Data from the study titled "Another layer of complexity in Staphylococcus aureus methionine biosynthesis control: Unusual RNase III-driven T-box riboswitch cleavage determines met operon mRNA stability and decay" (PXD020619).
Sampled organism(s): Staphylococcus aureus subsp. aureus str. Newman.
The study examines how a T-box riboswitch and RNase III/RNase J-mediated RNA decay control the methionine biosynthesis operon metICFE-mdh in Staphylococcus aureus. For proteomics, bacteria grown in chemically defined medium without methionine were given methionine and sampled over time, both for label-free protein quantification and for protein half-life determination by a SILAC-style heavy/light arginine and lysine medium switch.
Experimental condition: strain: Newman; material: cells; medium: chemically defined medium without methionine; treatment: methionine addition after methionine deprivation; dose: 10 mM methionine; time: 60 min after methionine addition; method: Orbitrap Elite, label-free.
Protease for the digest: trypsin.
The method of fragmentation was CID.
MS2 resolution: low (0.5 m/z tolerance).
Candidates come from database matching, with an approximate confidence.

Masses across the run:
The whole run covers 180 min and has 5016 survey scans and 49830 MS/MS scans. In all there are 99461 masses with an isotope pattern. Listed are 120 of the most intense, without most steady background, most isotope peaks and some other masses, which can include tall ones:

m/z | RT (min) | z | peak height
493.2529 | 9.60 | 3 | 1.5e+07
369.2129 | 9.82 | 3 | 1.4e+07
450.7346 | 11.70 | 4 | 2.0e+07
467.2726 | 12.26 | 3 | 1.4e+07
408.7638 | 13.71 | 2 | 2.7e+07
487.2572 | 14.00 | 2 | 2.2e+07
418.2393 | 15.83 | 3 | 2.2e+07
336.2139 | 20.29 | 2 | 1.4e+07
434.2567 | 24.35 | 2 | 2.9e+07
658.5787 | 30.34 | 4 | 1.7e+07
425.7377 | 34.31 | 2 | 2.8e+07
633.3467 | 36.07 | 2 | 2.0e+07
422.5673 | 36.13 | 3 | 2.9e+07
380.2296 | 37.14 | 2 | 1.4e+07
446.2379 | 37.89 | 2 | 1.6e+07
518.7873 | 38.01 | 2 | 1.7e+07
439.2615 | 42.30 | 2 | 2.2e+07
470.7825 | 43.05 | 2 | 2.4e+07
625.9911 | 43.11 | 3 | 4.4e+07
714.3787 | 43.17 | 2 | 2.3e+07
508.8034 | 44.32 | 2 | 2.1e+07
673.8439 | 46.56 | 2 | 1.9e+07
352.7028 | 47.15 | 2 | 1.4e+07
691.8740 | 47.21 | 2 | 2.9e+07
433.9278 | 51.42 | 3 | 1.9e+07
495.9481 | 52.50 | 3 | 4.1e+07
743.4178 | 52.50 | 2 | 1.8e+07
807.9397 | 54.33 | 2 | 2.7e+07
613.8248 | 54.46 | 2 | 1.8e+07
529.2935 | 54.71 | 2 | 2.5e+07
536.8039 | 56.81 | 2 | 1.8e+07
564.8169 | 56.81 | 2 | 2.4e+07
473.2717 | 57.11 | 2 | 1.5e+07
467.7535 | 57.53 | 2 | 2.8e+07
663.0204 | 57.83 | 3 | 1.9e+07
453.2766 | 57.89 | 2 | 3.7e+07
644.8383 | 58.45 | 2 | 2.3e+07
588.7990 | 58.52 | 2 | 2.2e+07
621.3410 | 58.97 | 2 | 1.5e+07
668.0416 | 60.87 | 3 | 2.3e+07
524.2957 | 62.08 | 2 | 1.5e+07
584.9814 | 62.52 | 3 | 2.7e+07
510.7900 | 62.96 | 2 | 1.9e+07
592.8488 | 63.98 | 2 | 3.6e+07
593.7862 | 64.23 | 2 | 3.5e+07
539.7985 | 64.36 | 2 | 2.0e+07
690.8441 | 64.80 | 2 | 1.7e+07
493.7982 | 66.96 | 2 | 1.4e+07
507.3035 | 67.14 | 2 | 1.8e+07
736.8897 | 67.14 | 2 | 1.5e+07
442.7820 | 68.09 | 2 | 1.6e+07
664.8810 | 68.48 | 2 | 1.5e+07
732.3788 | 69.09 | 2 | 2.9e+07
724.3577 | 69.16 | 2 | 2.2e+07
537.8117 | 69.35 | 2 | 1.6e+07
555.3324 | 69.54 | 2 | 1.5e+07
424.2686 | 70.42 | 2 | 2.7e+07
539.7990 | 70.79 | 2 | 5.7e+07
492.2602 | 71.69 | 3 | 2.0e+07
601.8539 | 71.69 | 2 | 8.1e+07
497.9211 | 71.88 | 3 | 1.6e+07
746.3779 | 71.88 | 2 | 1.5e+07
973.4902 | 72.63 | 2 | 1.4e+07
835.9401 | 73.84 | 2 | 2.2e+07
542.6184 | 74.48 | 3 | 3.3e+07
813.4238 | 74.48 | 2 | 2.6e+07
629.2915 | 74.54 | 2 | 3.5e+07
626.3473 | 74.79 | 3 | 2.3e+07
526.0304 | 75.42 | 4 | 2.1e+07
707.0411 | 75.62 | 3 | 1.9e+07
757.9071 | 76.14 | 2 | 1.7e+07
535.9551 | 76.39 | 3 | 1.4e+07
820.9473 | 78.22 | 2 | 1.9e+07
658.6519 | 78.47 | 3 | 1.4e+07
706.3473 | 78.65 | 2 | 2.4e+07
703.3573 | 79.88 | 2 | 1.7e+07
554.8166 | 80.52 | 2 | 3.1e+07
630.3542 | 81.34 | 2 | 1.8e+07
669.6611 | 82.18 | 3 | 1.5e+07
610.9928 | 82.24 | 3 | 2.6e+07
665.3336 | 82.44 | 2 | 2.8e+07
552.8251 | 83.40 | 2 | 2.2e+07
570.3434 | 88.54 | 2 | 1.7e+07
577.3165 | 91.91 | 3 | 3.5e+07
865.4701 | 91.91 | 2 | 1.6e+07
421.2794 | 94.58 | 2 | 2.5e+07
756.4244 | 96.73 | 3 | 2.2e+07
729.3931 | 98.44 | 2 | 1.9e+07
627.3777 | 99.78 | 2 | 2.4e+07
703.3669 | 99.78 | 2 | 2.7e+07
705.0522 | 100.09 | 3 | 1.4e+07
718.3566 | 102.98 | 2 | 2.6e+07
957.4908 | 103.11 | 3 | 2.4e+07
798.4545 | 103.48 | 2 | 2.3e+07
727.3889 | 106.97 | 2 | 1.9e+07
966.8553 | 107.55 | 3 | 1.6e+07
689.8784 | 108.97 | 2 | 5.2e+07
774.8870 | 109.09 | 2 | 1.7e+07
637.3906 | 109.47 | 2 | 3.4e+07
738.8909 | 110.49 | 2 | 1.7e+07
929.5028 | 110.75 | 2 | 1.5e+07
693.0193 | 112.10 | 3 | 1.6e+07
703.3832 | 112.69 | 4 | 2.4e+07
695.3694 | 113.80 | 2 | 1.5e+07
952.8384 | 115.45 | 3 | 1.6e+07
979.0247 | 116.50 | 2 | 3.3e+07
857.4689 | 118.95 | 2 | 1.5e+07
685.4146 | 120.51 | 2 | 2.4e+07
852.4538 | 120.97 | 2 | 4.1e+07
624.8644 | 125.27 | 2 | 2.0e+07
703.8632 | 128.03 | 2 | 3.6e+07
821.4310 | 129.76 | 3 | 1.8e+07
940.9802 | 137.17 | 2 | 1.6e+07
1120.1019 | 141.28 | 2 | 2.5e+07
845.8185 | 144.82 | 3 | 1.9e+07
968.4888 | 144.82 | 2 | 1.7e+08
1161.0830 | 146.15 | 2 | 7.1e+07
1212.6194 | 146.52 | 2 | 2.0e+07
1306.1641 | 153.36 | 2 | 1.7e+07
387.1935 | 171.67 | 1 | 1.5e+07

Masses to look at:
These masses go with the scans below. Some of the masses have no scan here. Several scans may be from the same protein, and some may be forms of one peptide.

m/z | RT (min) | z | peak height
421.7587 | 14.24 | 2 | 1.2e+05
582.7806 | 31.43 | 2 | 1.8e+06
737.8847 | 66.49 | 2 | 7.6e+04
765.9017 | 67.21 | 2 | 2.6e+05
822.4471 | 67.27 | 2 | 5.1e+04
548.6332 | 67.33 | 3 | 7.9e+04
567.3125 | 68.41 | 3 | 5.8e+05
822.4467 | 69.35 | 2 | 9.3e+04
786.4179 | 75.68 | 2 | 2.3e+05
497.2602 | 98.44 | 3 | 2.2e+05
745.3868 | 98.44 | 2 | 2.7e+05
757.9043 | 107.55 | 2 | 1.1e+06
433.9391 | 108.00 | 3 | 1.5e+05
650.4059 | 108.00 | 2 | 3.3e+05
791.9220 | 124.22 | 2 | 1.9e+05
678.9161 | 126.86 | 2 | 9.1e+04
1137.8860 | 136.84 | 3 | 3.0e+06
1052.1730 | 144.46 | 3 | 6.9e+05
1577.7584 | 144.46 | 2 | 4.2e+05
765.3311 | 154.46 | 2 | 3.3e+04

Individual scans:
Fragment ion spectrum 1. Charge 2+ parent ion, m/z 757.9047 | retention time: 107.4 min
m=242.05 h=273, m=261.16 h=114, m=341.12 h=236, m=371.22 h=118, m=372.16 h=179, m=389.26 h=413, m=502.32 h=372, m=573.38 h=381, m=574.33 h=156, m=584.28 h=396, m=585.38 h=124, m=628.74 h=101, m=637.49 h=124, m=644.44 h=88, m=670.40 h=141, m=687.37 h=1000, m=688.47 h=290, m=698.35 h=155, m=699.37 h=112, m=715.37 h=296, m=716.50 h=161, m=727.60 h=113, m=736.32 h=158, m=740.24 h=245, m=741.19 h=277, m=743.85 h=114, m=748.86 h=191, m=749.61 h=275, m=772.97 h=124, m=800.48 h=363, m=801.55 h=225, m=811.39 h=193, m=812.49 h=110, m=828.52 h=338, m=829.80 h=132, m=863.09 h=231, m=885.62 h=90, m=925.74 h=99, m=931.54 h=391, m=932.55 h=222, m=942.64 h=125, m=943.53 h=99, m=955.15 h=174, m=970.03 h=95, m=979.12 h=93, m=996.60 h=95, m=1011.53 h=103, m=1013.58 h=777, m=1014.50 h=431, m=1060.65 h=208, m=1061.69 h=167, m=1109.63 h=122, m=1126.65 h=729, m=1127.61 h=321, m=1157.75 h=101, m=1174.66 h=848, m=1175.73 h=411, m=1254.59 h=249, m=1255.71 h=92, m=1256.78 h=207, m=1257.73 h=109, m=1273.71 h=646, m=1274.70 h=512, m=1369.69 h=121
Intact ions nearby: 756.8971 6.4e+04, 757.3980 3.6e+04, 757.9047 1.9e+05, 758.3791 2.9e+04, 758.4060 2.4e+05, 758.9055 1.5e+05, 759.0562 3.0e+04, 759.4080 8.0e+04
Suggested sequence: (+57.02)-LAVNEMLNAIQNK
Assignment confidence: 0.65
Peak labels:
* 261.16 = y2
* 389.26 = y3
* 502.32 = y4
* 573.38 = y5
* 687.37 = y6
* 800.48 = y7
* 931.54 = y8
* 1060.65 = y9
* 1174.66 = y10
* 1273.71 = y11
* 637.49 = y11^2
* 242.05 = b2
* 341.12 = b3
* 584.28 = b5
* 715.37 = b6
* 828.52 = b7
* 942.64 = b8
* 1013.58 = b9
* 1126.65 = b10
* 1254.59 = b11
* 371.22 = y3-H2O
* 670.40 = y6-NH3
* 698.35 = b6-NH3
* 811.39 = b7-NH3
* 996.60 = b9-NH3
* 1109.63 = b10-NH3
* 748.86 = precursor-H2O^2
* 574.33 = y5 M+1
* 585.38 = b5 M+1
* 688.47 = y6 M+1
* 716.50 = b6 M+1
* 801.55 = y7 M+1
* 812.49 = b7-NH3 M+1
* 932.55 = y8 M+1
* 1014.50 = b9 M+1
* 1061.69 = y9 M+1
* 1127.61 = b10 M+1
* 1175.73 = y10 M+1
* 1274.70 = y11 M+1

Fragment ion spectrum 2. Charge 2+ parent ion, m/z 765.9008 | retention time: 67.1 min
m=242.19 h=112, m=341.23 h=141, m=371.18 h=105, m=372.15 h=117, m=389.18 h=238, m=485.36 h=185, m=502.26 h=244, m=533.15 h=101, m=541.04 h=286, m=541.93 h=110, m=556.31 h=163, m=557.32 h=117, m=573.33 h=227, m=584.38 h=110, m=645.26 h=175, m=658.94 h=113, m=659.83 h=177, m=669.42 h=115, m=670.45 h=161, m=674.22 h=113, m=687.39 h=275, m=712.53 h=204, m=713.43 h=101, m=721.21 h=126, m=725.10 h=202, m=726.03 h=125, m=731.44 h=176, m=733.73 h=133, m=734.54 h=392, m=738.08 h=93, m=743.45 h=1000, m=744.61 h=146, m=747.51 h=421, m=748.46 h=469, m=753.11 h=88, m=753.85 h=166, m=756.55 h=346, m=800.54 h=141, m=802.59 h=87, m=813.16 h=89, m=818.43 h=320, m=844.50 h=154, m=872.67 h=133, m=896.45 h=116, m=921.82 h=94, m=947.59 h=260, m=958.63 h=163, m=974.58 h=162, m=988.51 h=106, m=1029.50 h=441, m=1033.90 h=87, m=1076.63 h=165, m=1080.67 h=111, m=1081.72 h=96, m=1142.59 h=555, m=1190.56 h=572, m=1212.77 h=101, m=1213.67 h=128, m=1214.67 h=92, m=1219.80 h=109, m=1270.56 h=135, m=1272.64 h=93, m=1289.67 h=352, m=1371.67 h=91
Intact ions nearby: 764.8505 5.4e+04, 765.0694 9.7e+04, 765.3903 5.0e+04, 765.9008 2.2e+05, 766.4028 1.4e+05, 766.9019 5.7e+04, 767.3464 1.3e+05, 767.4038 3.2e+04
Suggested sequence: (+57.02)-LAVNEM(+15.99)LNAIQNK
Assignment confidence: 0.75
Peak labels:
* 389.18 = y3
* 502.26 = y4
* 573.33 = y5
* 687.39 = y6
* 800.54 = y7
* 947.59 = y8
* 1076.63 = y9
* 1190.56 = y10
* 1289.67 = y11
* 242.19 = b2
* 341.23 = b3
* 584.38 = b5
* 731.44 = b6
* 844.50 = b7
* 1029.50 = b9
* 1142.59 = b10
* 1270.56 = b11
* 371.18 = y3-H2O
* 372.15 = y3-NH3
* 1272.64 = y11-NH3
* 556.31 = a5 or y5-NH3
* 756.55 = precursor-H2O^2

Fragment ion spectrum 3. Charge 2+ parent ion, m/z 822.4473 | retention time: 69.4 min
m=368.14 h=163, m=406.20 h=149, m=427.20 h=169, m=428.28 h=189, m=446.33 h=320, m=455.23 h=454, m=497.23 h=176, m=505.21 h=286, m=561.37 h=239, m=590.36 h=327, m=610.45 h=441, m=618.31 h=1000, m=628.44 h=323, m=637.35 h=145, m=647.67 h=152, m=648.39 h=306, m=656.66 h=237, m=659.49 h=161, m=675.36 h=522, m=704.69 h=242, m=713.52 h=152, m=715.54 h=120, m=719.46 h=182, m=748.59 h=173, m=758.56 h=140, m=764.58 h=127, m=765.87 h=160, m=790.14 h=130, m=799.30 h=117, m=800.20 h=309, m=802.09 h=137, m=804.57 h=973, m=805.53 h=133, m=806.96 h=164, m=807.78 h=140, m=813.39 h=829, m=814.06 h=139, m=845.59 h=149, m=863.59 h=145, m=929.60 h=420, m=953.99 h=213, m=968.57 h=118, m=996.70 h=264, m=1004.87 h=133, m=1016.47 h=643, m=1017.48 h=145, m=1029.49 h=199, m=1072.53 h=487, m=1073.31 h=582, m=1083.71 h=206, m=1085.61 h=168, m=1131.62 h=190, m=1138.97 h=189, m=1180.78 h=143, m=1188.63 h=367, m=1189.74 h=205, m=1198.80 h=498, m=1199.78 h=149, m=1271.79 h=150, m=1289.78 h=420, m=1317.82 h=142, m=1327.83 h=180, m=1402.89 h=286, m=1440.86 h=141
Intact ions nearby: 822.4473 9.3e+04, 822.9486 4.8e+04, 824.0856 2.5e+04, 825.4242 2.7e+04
Suggested sequence: KLLTGDSPLASN(+0.98)ELGK
Assignment confidence: 0.99
Peak labels:
* 446.33 = y4
* 561.37 = y5
* 648.39 = y6
* 719.46 = y7
* 929.60 = y9
* 1016.47 = y10
* 1131.62 = y11
* 1188.63 = y12
* 1289.78 = y13
* 1402.89 = y14
* 758.56 = y15^2
* 628.44 = b6
* 715.54 = b7
* 996.70 = b10
* 1083.71 = b11
* 1198.80 = b12
* 1327.83 = b13
* 1440.86 = b14
* 428.28 = y4-H2O
* 610.45 = b6-H2O
* 1180.78 = b12-H2O
* 813.39 = precursor-H2O^2
* 1017.48 = y10 M+1
* 1189.74 = y12 M+1
* 1199.78 = b12 M+1

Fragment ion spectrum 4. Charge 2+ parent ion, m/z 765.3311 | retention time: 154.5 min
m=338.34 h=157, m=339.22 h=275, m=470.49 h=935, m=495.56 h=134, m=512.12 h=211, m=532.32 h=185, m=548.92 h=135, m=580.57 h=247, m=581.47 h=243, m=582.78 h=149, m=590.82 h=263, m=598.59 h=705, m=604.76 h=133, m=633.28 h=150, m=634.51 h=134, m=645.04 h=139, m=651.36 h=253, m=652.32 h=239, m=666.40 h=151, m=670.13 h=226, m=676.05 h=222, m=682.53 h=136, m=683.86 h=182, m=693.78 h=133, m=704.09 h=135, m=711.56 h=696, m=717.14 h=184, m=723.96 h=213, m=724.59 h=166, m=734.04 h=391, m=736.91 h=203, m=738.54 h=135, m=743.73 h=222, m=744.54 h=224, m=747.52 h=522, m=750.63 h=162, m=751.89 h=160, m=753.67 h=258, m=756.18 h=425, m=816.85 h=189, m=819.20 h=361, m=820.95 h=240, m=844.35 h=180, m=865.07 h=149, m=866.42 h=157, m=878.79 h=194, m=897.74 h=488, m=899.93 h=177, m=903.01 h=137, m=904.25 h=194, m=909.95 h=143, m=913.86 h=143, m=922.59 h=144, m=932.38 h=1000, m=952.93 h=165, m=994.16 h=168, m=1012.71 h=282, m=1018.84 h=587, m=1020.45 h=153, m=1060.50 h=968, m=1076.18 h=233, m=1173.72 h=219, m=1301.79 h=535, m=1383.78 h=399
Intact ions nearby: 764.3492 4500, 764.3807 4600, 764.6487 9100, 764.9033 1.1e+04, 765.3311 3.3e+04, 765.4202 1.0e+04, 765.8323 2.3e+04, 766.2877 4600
Suggested sequence: unidentified

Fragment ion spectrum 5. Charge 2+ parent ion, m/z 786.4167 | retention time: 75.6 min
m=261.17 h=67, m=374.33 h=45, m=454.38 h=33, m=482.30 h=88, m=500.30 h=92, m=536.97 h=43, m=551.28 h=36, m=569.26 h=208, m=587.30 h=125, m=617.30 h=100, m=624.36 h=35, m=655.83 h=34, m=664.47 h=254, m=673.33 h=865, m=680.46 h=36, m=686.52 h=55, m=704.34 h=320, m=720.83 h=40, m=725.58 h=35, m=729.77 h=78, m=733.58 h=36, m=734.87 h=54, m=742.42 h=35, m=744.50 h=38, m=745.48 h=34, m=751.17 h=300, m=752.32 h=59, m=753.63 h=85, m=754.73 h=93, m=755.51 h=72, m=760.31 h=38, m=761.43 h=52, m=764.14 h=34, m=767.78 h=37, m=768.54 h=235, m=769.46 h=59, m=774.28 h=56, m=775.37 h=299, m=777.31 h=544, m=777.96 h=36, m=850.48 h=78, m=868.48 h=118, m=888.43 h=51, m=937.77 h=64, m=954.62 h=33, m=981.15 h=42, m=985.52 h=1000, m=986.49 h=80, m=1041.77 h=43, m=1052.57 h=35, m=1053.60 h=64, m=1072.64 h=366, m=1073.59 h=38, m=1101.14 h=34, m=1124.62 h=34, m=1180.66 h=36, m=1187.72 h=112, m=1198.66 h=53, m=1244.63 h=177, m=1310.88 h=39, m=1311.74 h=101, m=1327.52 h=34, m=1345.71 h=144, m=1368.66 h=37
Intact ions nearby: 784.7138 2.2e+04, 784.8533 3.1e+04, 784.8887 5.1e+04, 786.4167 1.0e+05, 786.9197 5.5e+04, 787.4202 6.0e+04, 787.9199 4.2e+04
Suggested sequence: unassigned

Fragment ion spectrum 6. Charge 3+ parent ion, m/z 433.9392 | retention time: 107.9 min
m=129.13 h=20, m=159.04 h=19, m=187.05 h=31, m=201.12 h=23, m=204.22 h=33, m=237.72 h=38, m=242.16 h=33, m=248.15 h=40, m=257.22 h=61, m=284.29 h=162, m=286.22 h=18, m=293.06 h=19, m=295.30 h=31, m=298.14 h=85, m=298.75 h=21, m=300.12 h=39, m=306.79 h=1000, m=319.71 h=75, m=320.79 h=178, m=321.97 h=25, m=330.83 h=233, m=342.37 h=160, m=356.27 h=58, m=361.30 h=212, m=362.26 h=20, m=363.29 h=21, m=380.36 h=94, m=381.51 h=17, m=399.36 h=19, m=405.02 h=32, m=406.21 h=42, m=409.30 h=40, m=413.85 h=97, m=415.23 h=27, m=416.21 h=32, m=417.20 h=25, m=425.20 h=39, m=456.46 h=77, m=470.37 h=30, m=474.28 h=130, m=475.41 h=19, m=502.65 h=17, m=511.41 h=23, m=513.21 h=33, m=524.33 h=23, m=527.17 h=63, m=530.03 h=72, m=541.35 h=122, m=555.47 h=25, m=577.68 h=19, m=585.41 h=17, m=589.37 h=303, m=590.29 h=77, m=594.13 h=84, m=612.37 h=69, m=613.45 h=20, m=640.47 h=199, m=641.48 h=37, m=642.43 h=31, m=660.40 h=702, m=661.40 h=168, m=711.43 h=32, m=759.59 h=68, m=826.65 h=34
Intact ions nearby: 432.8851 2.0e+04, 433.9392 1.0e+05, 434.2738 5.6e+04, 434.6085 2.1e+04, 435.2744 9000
Suggested sequence: LKWLVADLLTK
Assignment confidence: 0.99
Peak labels:
* 248.15 = y2
* 361.30 = y3
* 474.28 = y4
* 237.72 = y4^2
* 589.37 = y5
* 295.30 = y5^2
* 660.40 = y6
* 330.83 = y6^2
* 759.59 = y7
* 380.36 = y7^2
* 594.13 = y10^2
* 242.16 = b2
* 541.35 = b4
* 640.47 = b5
* 320.79 = b5^2
* 711.43 = b6
* 356.27 = b6^2
* 413.85 = b7^2
* 470.37 = b8^2
* 129.13 = y1-H2O
* 524.33 = b4-NH3
* 362.26 = y3 M+1
* 475.41 = y4 M+1
* 590.29 = y5 M+1
* 641.48 = b5 M+1
* 661.40 = y6 M+1

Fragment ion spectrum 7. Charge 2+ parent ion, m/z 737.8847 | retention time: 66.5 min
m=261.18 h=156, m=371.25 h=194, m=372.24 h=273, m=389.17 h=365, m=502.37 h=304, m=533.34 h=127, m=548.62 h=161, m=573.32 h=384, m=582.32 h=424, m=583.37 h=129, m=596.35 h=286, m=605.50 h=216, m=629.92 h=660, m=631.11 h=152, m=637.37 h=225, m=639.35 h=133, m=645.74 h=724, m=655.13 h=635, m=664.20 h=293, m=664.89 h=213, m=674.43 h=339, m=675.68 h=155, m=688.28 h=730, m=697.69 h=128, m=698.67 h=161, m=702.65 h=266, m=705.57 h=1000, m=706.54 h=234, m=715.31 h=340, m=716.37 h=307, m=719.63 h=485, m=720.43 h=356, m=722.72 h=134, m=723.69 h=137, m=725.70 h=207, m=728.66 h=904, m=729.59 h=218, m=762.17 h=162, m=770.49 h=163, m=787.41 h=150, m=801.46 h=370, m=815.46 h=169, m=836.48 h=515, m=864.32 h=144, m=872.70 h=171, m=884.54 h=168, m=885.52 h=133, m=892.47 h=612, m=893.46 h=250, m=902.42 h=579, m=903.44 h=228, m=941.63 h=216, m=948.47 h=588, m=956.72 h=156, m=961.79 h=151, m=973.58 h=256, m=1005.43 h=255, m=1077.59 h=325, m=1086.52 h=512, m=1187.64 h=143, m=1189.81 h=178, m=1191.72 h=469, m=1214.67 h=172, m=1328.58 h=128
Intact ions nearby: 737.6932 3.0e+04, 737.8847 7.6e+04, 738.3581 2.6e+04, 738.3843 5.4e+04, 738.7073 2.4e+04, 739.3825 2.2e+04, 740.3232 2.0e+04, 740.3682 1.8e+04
Suggested sequence: LAVNEM(+15.99)LN(+0.98)AIQNK
Assignment confidence: 0.99
Peak labels:
* 261.18 = y2
* 389.17 = y3
* 502.37 = y4
* 573.32 = y5
* 688.28 = y6
* 801.46 = y7
* 948.47 = y8
* 1077.59 = y9
* 1191.72 = y10
* 596.35 = y10^2
* 645.74 = y11^2
* 674.43 = b6
* 787.41 = b7
* 902.42 = b8
* 973.58 = b9
* 1086.52 = b10
* 1214.67 = b11
* 1328.58 = b12
* 371.25 = y3-H2O
* 372.24 = y3-NH3
* 728.66 = precursor-H2O^2
* 903.44 = b8 M+1

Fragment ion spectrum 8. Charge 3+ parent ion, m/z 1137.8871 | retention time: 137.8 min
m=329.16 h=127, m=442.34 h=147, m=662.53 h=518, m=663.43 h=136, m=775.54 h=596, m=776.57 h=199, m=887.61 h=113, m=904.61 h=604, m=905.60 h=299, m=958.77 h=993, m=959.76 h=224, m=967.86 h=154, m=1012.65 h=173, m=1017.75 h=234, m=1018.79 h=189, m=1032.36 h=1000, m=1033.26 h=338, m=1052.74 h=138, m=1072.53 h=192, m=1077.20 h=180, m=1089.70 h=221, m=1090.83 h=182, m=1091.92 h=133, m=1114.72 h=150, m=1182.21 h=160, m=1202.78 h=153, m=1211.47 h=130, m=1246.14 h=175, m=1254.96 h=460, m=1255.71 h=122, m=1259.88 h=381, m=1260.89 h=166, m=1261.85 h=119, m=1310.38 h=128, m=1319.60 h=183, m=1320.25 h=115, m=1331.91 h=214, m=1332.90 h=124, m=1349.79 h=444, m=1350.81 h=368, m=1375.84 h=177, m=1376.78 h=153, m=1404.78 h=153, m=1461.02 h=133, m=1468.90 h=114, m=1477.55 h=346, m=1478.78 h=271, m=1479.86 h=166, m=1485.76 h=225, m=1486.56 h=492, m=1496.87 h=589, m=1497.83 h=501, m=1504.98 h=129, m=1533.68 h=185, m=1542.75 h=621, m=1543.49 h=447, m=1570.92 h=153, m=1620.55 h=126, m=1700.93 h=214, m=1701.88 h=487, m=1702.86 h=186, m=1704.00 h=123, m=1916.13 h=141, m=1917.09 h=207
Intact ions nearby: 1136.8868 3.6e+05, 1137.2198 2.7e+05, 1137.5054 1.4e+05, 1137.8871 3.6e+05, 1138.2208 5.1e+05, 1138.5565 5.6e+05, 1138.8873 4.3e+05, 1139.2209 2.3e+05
Suggested sequence: EKSPLEGYSVC(+57.02)VFPDSLDEGANIEIGYLPGR
Assignment confidence: 0.99
Peak labels:
* 662.53 = y6
* 775.54 = y7
* 1017.75 = y9
* 1202.78 = y11
* 1259.88 = y12
* 1916.13 = y18
* 958.77 = y18^2
* 1032.36 = y19^2
* 1211.47 = y22^2
* 1349.79 = b12
* 1496.87 = b13
* 1012.65 = b18^2
* 1077.20 = b19^2
* 1319.60 = b24^2
* 1375.84 = b25^2
* 1114.72 = y10-NH3
* 1310.38 = b24-H2O^2
* 1468.90 = a13
* 442.34 = b4 or y4
* 887.61 = b8-NH3 or y8-NH3
* 904.61 = y8 or b8
* 1254.96 = y23^2 or b23^2
* 1485.76 = y27^2 or b27^2
* 663.43 = y6 M+1
* 776.57 = y7 M+1
* 1018.79 = y9 M+1
* 1260.89 = y12 M+1
* 1350.81 = b12 M+1
* 1497.83 = b13 M+1

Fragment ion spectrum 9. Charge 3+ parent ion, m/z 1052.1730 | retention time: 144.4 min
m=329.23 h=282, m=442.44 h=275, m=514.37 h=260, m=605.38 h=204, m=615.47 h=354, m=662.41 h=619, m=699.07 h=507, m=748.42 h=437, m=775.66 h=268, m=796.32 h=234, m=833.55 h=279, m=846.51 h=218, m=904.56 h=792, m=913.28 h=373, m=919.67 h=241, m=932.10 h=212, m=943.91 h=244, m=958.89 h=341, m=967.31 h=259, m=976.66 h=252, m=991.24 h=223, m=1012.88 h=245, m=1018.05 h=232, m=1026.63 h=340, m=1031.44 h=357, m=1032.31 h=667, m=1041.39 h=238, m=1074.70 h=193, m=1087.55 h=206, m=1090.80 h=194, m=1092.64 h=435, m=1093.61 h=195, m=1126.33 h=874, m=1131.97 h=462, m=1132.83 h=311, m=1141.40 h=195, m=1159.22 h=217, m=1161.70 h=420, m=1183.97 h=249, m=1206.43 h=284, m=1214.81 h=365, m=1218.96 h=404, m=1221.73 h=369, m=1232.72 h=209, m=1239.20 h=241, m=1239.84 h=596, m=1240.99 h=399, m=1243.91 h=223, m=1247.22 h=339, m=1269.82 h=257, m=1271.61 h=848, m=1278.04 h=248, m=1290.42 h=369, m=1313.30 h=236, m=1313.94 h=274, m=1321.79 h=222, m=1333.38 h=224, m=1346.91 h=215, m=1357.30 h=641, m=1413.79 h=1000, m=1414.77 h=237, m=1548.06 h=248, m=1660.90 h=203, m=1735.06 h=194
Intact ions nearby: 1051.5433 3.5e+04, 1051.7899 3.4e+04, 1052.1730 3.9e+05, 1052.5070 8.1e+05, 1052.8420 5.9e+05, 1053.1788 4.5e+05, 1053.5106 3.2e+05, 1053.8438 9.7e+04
Against scan 8, this peptide measures about 257.14 Da lighter. Shared peaks include scan 8's y6, y7, y18^2 and y19^2. Shifted by that mass, divided by the ion's charge: that scan's b12 to 1092.64 (b10 here), b13 to 1239.84 (b11 here), b25^2 to 1247.22 (b23^2 here).
Suggested sequence: SPLEGYSVC(+57.02)VFPDSLDEGANIEIGYLPGR
Assignment confidence: 0.90
Peak labels:
* 329.23 = y3
* 442.44 = y4
* 605.38 = y5
* 662.41 = y6
* 775.66 = y7
* 904.56 = y8
* 1131.97 = y10
* 958.89 = y18^2
* 1032.31 = y19^2
* 1161.70 = y21^2
* 833.55 = b8
* 1092.64 = b10
* 1239.84 = b11
* 1012.88 = b19^2
* 1126.33 = b21^2
* 1247.22 = b23^2
* 1357.30 = b25^2
* 1413.79 = b26^2
* 1074.70 = b10-H2O
* 1221.73 = b11-H2O
* 1093.61 = b10 M+1
* 1132.83 = y10 M+1
* 1240.99 = b11 M+1

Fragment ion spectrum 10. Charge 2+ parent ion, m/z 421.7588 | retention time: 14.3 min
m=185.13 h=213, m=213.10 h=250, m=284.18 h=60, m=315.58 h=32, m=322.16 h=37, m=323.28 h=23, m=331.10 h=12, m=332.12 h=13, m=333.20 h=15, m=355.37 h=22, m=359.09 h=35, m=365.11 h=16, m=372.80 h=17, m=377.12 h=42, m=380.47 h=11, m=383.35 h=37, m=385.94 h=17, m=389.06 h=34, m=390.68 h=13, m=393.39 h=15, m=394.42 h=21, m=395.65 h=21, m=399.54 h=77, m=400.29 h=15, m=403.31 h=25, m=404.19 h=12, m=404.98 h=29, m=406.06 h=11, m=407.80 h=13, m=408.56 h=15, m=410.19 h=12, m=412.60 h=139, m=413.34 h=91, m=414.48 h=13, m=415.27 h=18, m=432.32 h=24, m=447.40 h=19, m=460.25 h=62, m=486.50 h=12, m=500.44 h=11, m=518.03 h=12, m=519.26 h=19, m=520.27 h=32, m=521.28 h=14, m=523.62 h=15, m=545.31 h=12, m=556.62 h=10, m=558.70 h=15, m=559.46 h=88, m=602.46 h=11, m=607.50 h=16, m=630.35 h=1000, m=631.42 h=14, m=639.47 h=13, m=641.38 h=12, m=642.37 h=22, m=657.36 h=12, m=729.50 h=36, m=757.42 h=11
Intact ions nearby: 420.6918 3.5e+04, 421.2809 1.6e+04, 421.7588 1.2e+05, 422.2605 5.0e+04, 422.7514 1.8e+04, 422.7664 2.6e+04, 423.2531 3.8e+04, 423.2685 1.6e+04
Suggested sequence: IVAVQQGK
Assignment confidence: 0.99
Peak labels:
* 460.25 = y4
* 559.46 = y5
* 630.35 = y6
* 729.50 = y7
* 213.10 = b2
* 284.18 = b3
* 383.35 = b4
* 185.13 = a2
* 412.60 = precursor-H2O^2
* 631.42 = y6 M+1

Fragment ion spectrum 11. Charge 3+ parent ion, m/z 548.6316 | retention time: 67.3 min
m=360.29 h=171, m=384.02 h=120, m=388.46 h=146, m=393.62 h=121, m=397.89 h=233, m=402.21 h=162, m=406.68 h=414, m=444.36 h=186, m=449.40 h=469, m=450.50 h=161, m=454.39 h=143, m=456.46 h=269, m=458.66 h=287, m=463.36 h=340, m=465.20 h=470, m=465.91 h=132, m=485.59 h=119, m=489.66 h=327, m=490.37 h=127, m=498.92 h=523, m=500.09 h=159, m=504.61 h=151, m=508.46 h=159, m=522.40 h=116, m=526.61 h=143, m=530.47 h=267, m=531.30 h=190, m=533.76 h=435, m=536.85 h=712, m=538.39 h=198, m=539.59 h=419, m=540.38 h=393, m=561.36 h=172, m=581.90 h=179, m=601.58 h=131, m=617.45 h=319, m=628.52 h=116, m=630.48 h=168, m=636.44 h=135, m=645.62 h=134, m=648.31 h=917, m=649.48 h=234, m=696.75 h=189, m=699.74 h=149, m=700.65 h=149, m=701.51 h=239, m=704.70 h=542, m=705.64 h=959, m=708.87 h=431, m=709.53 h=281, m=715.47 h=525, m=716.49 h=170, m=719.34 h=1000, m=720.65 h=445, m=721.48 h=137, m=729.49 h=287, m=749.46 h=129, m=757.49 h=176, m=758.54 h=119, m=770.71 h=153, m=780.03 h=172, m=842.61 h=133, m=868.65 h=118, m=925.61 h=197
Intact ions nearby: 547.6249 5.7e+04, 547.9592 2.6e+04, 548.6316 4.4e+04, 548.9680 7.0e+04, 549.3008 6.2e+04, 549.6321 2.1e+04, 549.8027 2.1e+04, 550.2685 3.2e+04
The same neutral mass as scan 3, at another charge, but 2 min earlier. Shared peaks include that scan's b6, b7, y5, y6 and y7.
Suggested sequence: KLLTGDSPLASN(+0.98)ELGK
Assignment confidence: 0.95
Peak labels:
* 561.36 = y5
* 648.31 = y6
* 719.34 = y7
* 465.20 = y9^2
* 645.62 = y13^2
* 628.52 = b6
* 715.47 = b7
* 406.68 = b8^2
* 925.61 = b9
* 463.36 = b9^2
* 498.92 = b10^2
* 456.46 = b4 or y9-H2O^2
* 749.46 = b15^2 or y15-H2O^2
* 649.48 = y6 M+1
* 716.49 = b7 M+1

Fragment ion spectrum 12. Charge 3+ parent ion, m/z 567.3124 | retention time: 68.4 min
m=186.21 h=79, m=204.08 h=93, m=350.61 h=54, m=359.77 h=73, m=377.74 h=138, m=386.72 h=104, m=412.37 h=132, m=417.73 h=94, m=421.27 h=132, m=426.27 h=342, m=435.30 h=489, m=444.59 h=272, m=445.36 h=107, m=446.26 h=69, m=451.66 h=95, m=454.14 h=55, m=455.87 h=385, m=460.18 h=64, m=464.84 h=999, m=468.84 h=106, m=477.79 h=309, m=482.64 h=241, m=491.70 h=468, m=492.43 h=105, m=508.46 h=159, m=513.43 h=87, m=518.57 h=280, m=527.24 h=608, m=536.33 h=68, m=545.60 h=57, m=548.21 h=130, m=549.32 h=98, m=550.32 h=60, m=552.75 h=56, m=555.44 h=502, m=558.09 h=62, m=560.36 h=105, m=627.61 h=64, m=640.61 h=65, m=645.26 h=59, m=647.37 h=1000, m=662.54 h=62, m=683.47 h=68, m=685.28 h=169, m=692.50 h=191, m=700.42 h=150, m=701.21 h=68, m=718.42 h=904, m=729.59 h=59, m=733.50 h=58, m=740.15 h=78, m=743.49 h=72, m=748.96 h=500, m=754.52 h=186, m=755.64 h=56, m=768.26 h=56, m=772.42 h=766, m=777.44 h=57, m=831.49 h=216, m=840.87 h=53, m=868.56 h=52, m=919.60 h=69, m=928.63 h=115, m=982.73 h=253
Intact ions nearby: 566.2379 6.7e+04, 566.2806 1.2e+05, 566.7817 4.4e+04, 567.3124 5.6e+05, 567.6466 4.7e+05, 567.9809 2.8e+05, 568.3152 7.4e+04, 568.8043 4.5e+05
Suggested sequence: (+57.02)-KLLTGDSPLASNELGK
Assignment confidence: 0.45
Alternative assignments: K(+57.02)LLTGDSPLASNELGK (prob. 0.20)
Peak labels (best match):
* 204.08 = y2
* 560.36 = y5
* 647.37 = y6
* 718.42 = y7
* 359.77 = y7^2
* 831.49 = y8
* 928.63 = y9
* 464.84 = y9^2
* 508.46 = y10^2
* 412.37 = b3
* 513.43 = b4
* 685.28 = b6
* 772.42 = b7
* 386.72 = b7^2
* 435.30 = b8^2
* 982.73 = b9
* 491.70 = b9^2
* 527.24 = b10^2
* 748.96 = b14^2
* 777.44 = b15^2
* 700.42 = y7-H2O
* 754.52 = b7-H2O
* 426.27 = b8-H2O^2
* 518.57 = b10-H2O^2
* 683.47 = b13-H2O^2
* 692.50 = b13^2 or y14-H2O^2
* 755.64 = b7-H2O M+1

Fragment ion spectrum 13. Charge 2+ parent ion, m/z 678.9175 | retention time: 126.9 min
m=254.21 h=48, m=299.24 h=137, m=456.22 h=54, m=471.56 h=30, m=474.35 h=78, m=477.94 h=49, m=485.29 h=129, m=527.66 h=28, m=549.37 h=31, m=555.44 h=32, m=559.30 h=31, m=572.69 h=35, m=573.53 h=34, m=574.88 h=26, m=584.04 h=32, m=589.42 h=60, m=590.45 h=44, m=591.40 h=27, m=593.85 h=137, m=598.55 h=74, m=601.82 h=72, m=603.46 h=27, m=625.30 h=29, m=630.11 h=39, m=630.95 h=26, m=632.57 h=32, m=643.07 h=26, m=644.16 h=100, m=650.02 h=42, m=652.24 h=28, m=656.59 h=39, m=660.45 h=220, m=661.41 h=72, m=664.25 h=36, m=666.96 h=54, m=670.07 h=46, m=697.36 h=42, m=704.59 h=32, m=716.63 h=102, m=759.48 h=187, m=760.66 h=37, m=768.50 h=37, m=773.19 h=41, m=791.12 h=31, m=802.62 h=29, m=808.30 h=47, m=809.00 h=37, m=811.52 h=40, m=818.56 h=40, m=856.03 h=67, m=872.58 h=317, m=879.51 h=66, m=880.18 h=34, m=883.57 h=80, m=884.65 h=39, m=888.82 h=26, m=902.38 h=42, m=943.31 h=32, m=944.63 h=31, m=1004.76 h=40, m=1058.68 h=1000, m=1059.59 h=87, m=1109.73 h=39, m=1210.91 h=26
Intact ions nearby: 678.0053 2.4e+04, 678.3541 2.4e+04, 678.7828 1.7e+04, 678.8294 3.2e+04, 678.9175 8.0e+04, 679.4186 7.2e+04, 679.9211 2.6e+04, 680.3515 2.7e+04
Compared with scan 6, the neutral mass is about 57.02 Da heavier. Shared peaks include scan 6's y4, y5, y6, y7 and y10^2. Shifted by that mass: that scan's b2 to 299.24, b4 to 598.55, b6 to 768.50.
Suggested sequence: (+57.02)-LKWLVADLLTK
Assignment confidence: 0.85
Peak labels:
* 474.35 = y4
* 589.42 = y5
* 660.45 = y6
* 759.48 = y7
* 872.58 = y8
* 1058.68 = y9
* 593.85 = y10^2
* 299.24 = b2
* 485.29 = b3
* 598.55 = b4
* 768.50 = b6
* 883.57 = b7
* 1109.73 = b9
* 661.41 = y6 M+1
* 760.66 = y7 M+1
* 884.65 = b7 M+1
* 1059.59 = y9 M+1

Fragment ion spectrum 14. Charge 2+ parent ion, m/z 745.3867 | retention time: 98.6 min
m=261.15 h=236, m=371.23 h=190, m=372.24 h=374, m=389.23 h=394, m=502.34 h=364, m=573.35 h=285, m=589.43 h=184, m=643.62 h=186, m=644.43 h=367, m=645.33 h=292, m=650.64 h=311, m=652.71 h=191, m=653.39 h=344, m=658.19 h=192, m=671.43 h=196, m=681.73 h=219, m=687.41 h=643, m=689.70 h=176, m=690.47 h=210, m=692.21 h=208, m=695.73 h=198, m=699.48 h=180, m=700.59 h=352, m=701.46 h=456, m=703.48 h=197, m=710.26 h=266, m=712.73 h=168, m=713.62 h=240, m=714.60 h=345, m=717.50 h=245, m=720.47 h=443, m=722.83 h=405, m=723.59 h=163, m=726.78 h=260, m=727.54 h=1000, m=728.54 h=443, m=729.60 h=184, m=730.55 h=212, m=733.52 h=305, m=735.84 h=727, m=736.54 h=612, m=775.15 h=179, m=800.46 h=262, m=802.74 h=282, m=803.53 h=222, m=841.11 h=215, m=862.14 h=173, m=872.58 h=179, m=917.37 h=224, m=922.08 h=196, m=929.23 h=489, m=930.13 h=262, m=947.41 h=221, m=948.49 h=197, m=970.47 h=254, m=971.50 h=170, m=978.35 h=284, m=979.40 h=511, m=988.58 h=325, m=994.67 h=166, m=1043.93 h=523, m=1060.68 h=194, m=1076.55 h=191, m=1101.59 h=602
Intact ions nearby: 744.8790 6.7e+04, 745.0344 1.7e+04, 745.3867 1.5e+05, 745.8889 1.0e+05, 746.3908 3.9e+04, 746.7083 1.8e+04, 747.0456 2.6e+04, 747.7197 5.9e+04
Compared with scan 7, this peptide measures about 15.00 Da heavier. Shared peaks include that scan's y2, y3, y4 and y5. Shifted by that mass, divided by the ion's charge: scan 7's b8 to 917.37, b9 to 988.58, b10 to 1101.59, y11^2 to 653.39.
Suggested sequence: LAVNEM(+31.99)LNAIQNK
Assignment confidence: 0.85
Peak labels:
* 261.15 = y2
* 389.23 = y3
* 502.34 = y4
* 573.35 = y5
* 687.41 = y6
* 800.46 = y7
* 653.39 = y11^2
* 690.47 = b6
* 917.37 = b8
* 988.58 = b9
* 1101.59 = b10
* 371.23 = y3-H2O
* 970.47 = b9-H2O
* 736.54 = precursor-H2O^2

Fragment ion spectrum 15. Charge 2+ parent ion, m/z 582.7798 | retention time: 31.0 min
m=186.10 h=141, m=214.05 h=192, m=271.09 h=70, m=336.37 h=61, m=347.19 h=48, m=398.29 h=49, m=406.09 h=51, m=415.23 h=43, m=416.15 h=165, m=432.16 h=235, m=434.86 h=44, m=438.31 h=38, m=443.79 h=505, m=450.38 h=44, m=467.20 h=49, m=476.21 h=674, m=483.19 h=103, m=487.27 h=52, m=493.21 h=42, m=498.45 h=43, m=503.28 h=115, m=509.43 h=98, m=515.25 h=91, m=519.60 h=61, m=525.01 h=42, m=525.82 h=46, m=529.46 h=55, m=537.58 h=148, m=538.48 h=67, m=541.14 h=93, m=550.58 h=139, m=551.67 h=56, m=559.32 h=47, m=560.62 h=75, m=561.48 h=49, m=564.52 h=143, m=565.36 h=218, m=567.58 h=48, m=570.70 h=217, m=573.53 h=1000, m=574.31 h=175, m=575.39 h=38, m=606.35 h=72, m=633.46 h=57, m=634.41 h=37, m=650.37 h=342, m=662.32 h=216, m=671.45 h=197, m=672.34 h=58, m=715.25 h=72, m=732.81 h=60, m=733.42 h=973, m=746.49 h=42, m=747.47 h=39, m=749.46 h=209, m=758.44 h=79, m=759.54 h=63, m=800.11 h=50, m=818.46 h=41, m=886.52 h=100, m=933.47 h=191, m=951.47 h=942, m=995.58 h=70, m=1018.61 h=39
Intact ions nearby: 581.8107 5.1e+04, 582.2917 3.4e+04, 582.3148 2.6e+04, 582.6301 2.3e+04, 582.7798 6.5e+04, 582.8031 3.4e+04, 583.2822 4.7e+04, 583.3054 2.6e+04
Suggested sequence: DATQSTEEKR
Assignment confidence: 0.55
Peak labels:
* 432.16 = y3
* 662.32 = y5
* 749.46 = y6
* 416.15 = b4
* 503.28 = b5
* 733.42 = b7
* 415.23 = y3-NH3
* 398.29 = b4-H2O
* 715.25 = b7-H2O
* 573.53 = precursor-H2O^2

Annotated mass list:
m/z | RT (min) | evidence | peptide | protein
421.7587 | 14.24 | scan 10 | IVAVQQGK | pdxT
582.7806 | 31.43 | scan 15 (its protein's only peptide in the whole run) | DATQSTEEKR (uncertain) | Uncharacterized protein (A0A6G4Q5G1), if the peptide is right (rests on one peptide)
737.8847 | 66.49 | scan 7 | LAVNEM(+15.99)LN(+0.98)AIQNK | hchA
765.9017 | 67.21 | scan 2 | (+57.02)-LAVNEM(+15.99)LNAIQNK (uncertain) | hchA, if the peptide is right
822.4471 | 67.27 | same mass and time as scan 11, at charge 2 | KLLTGDSPLASN(+0.98)ELGK | hchA
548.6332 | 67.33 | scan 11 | KLLTGDSPLASN(+0.98)ELGK | hchA
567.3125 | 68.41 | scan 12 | (+57.02)-KLLTGDSPLASNELGK (only a guess) | hchA, if the peptide is right
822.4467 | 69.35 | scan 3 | KLLTGDSPLASN(+0.98)ELGK | hchA
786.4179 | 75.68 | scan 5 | unknown | -
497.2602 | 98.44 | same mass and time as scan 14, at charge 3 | LAVNEM(+31.99)LNAIQNK | hchA
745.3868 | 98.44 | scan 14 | LAVNEM(+31.99)LNAIQNK | hchA
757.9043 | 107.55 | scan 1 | (+57.02)-LAVNEMLNAIQNK (uncertain) | hchA, if the peptide is right
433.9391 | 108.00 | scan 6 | LKWLVADLLTK | hchA
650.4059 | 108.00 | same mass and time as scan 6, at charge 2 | LKWLVADLLTK | hchA
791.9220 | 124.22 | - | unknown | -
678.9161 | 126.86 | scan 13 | (+57.02)-LKWLVADLLTK | hchA
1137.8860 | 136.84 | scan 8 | EKSPLEGYSVC(+57.02)VFPDSLDEGANIEIGYLPGR | hchA
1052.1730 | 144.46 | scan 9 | SPLEGYSVC(+57.02)VFPDSLDEGANIEIGYLPGR | hchA
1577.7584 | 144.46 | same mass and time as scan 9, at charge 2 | SPLEGYSVC(+57.02)VFPDSLDEGANIEIGYLPGR | hchA
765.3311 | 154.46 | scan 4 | unknown | -

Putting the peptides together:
- Scans 3, 6, 7, 8, 9, 11, 13 and 14: 5 peptides of Protein/nucleic acid deglycase HchA (hchA, A6QEK3). These scans cover residues 204-245 and 264-292 of its 292 residues. Scans 1, 2 and 12 may belong here too.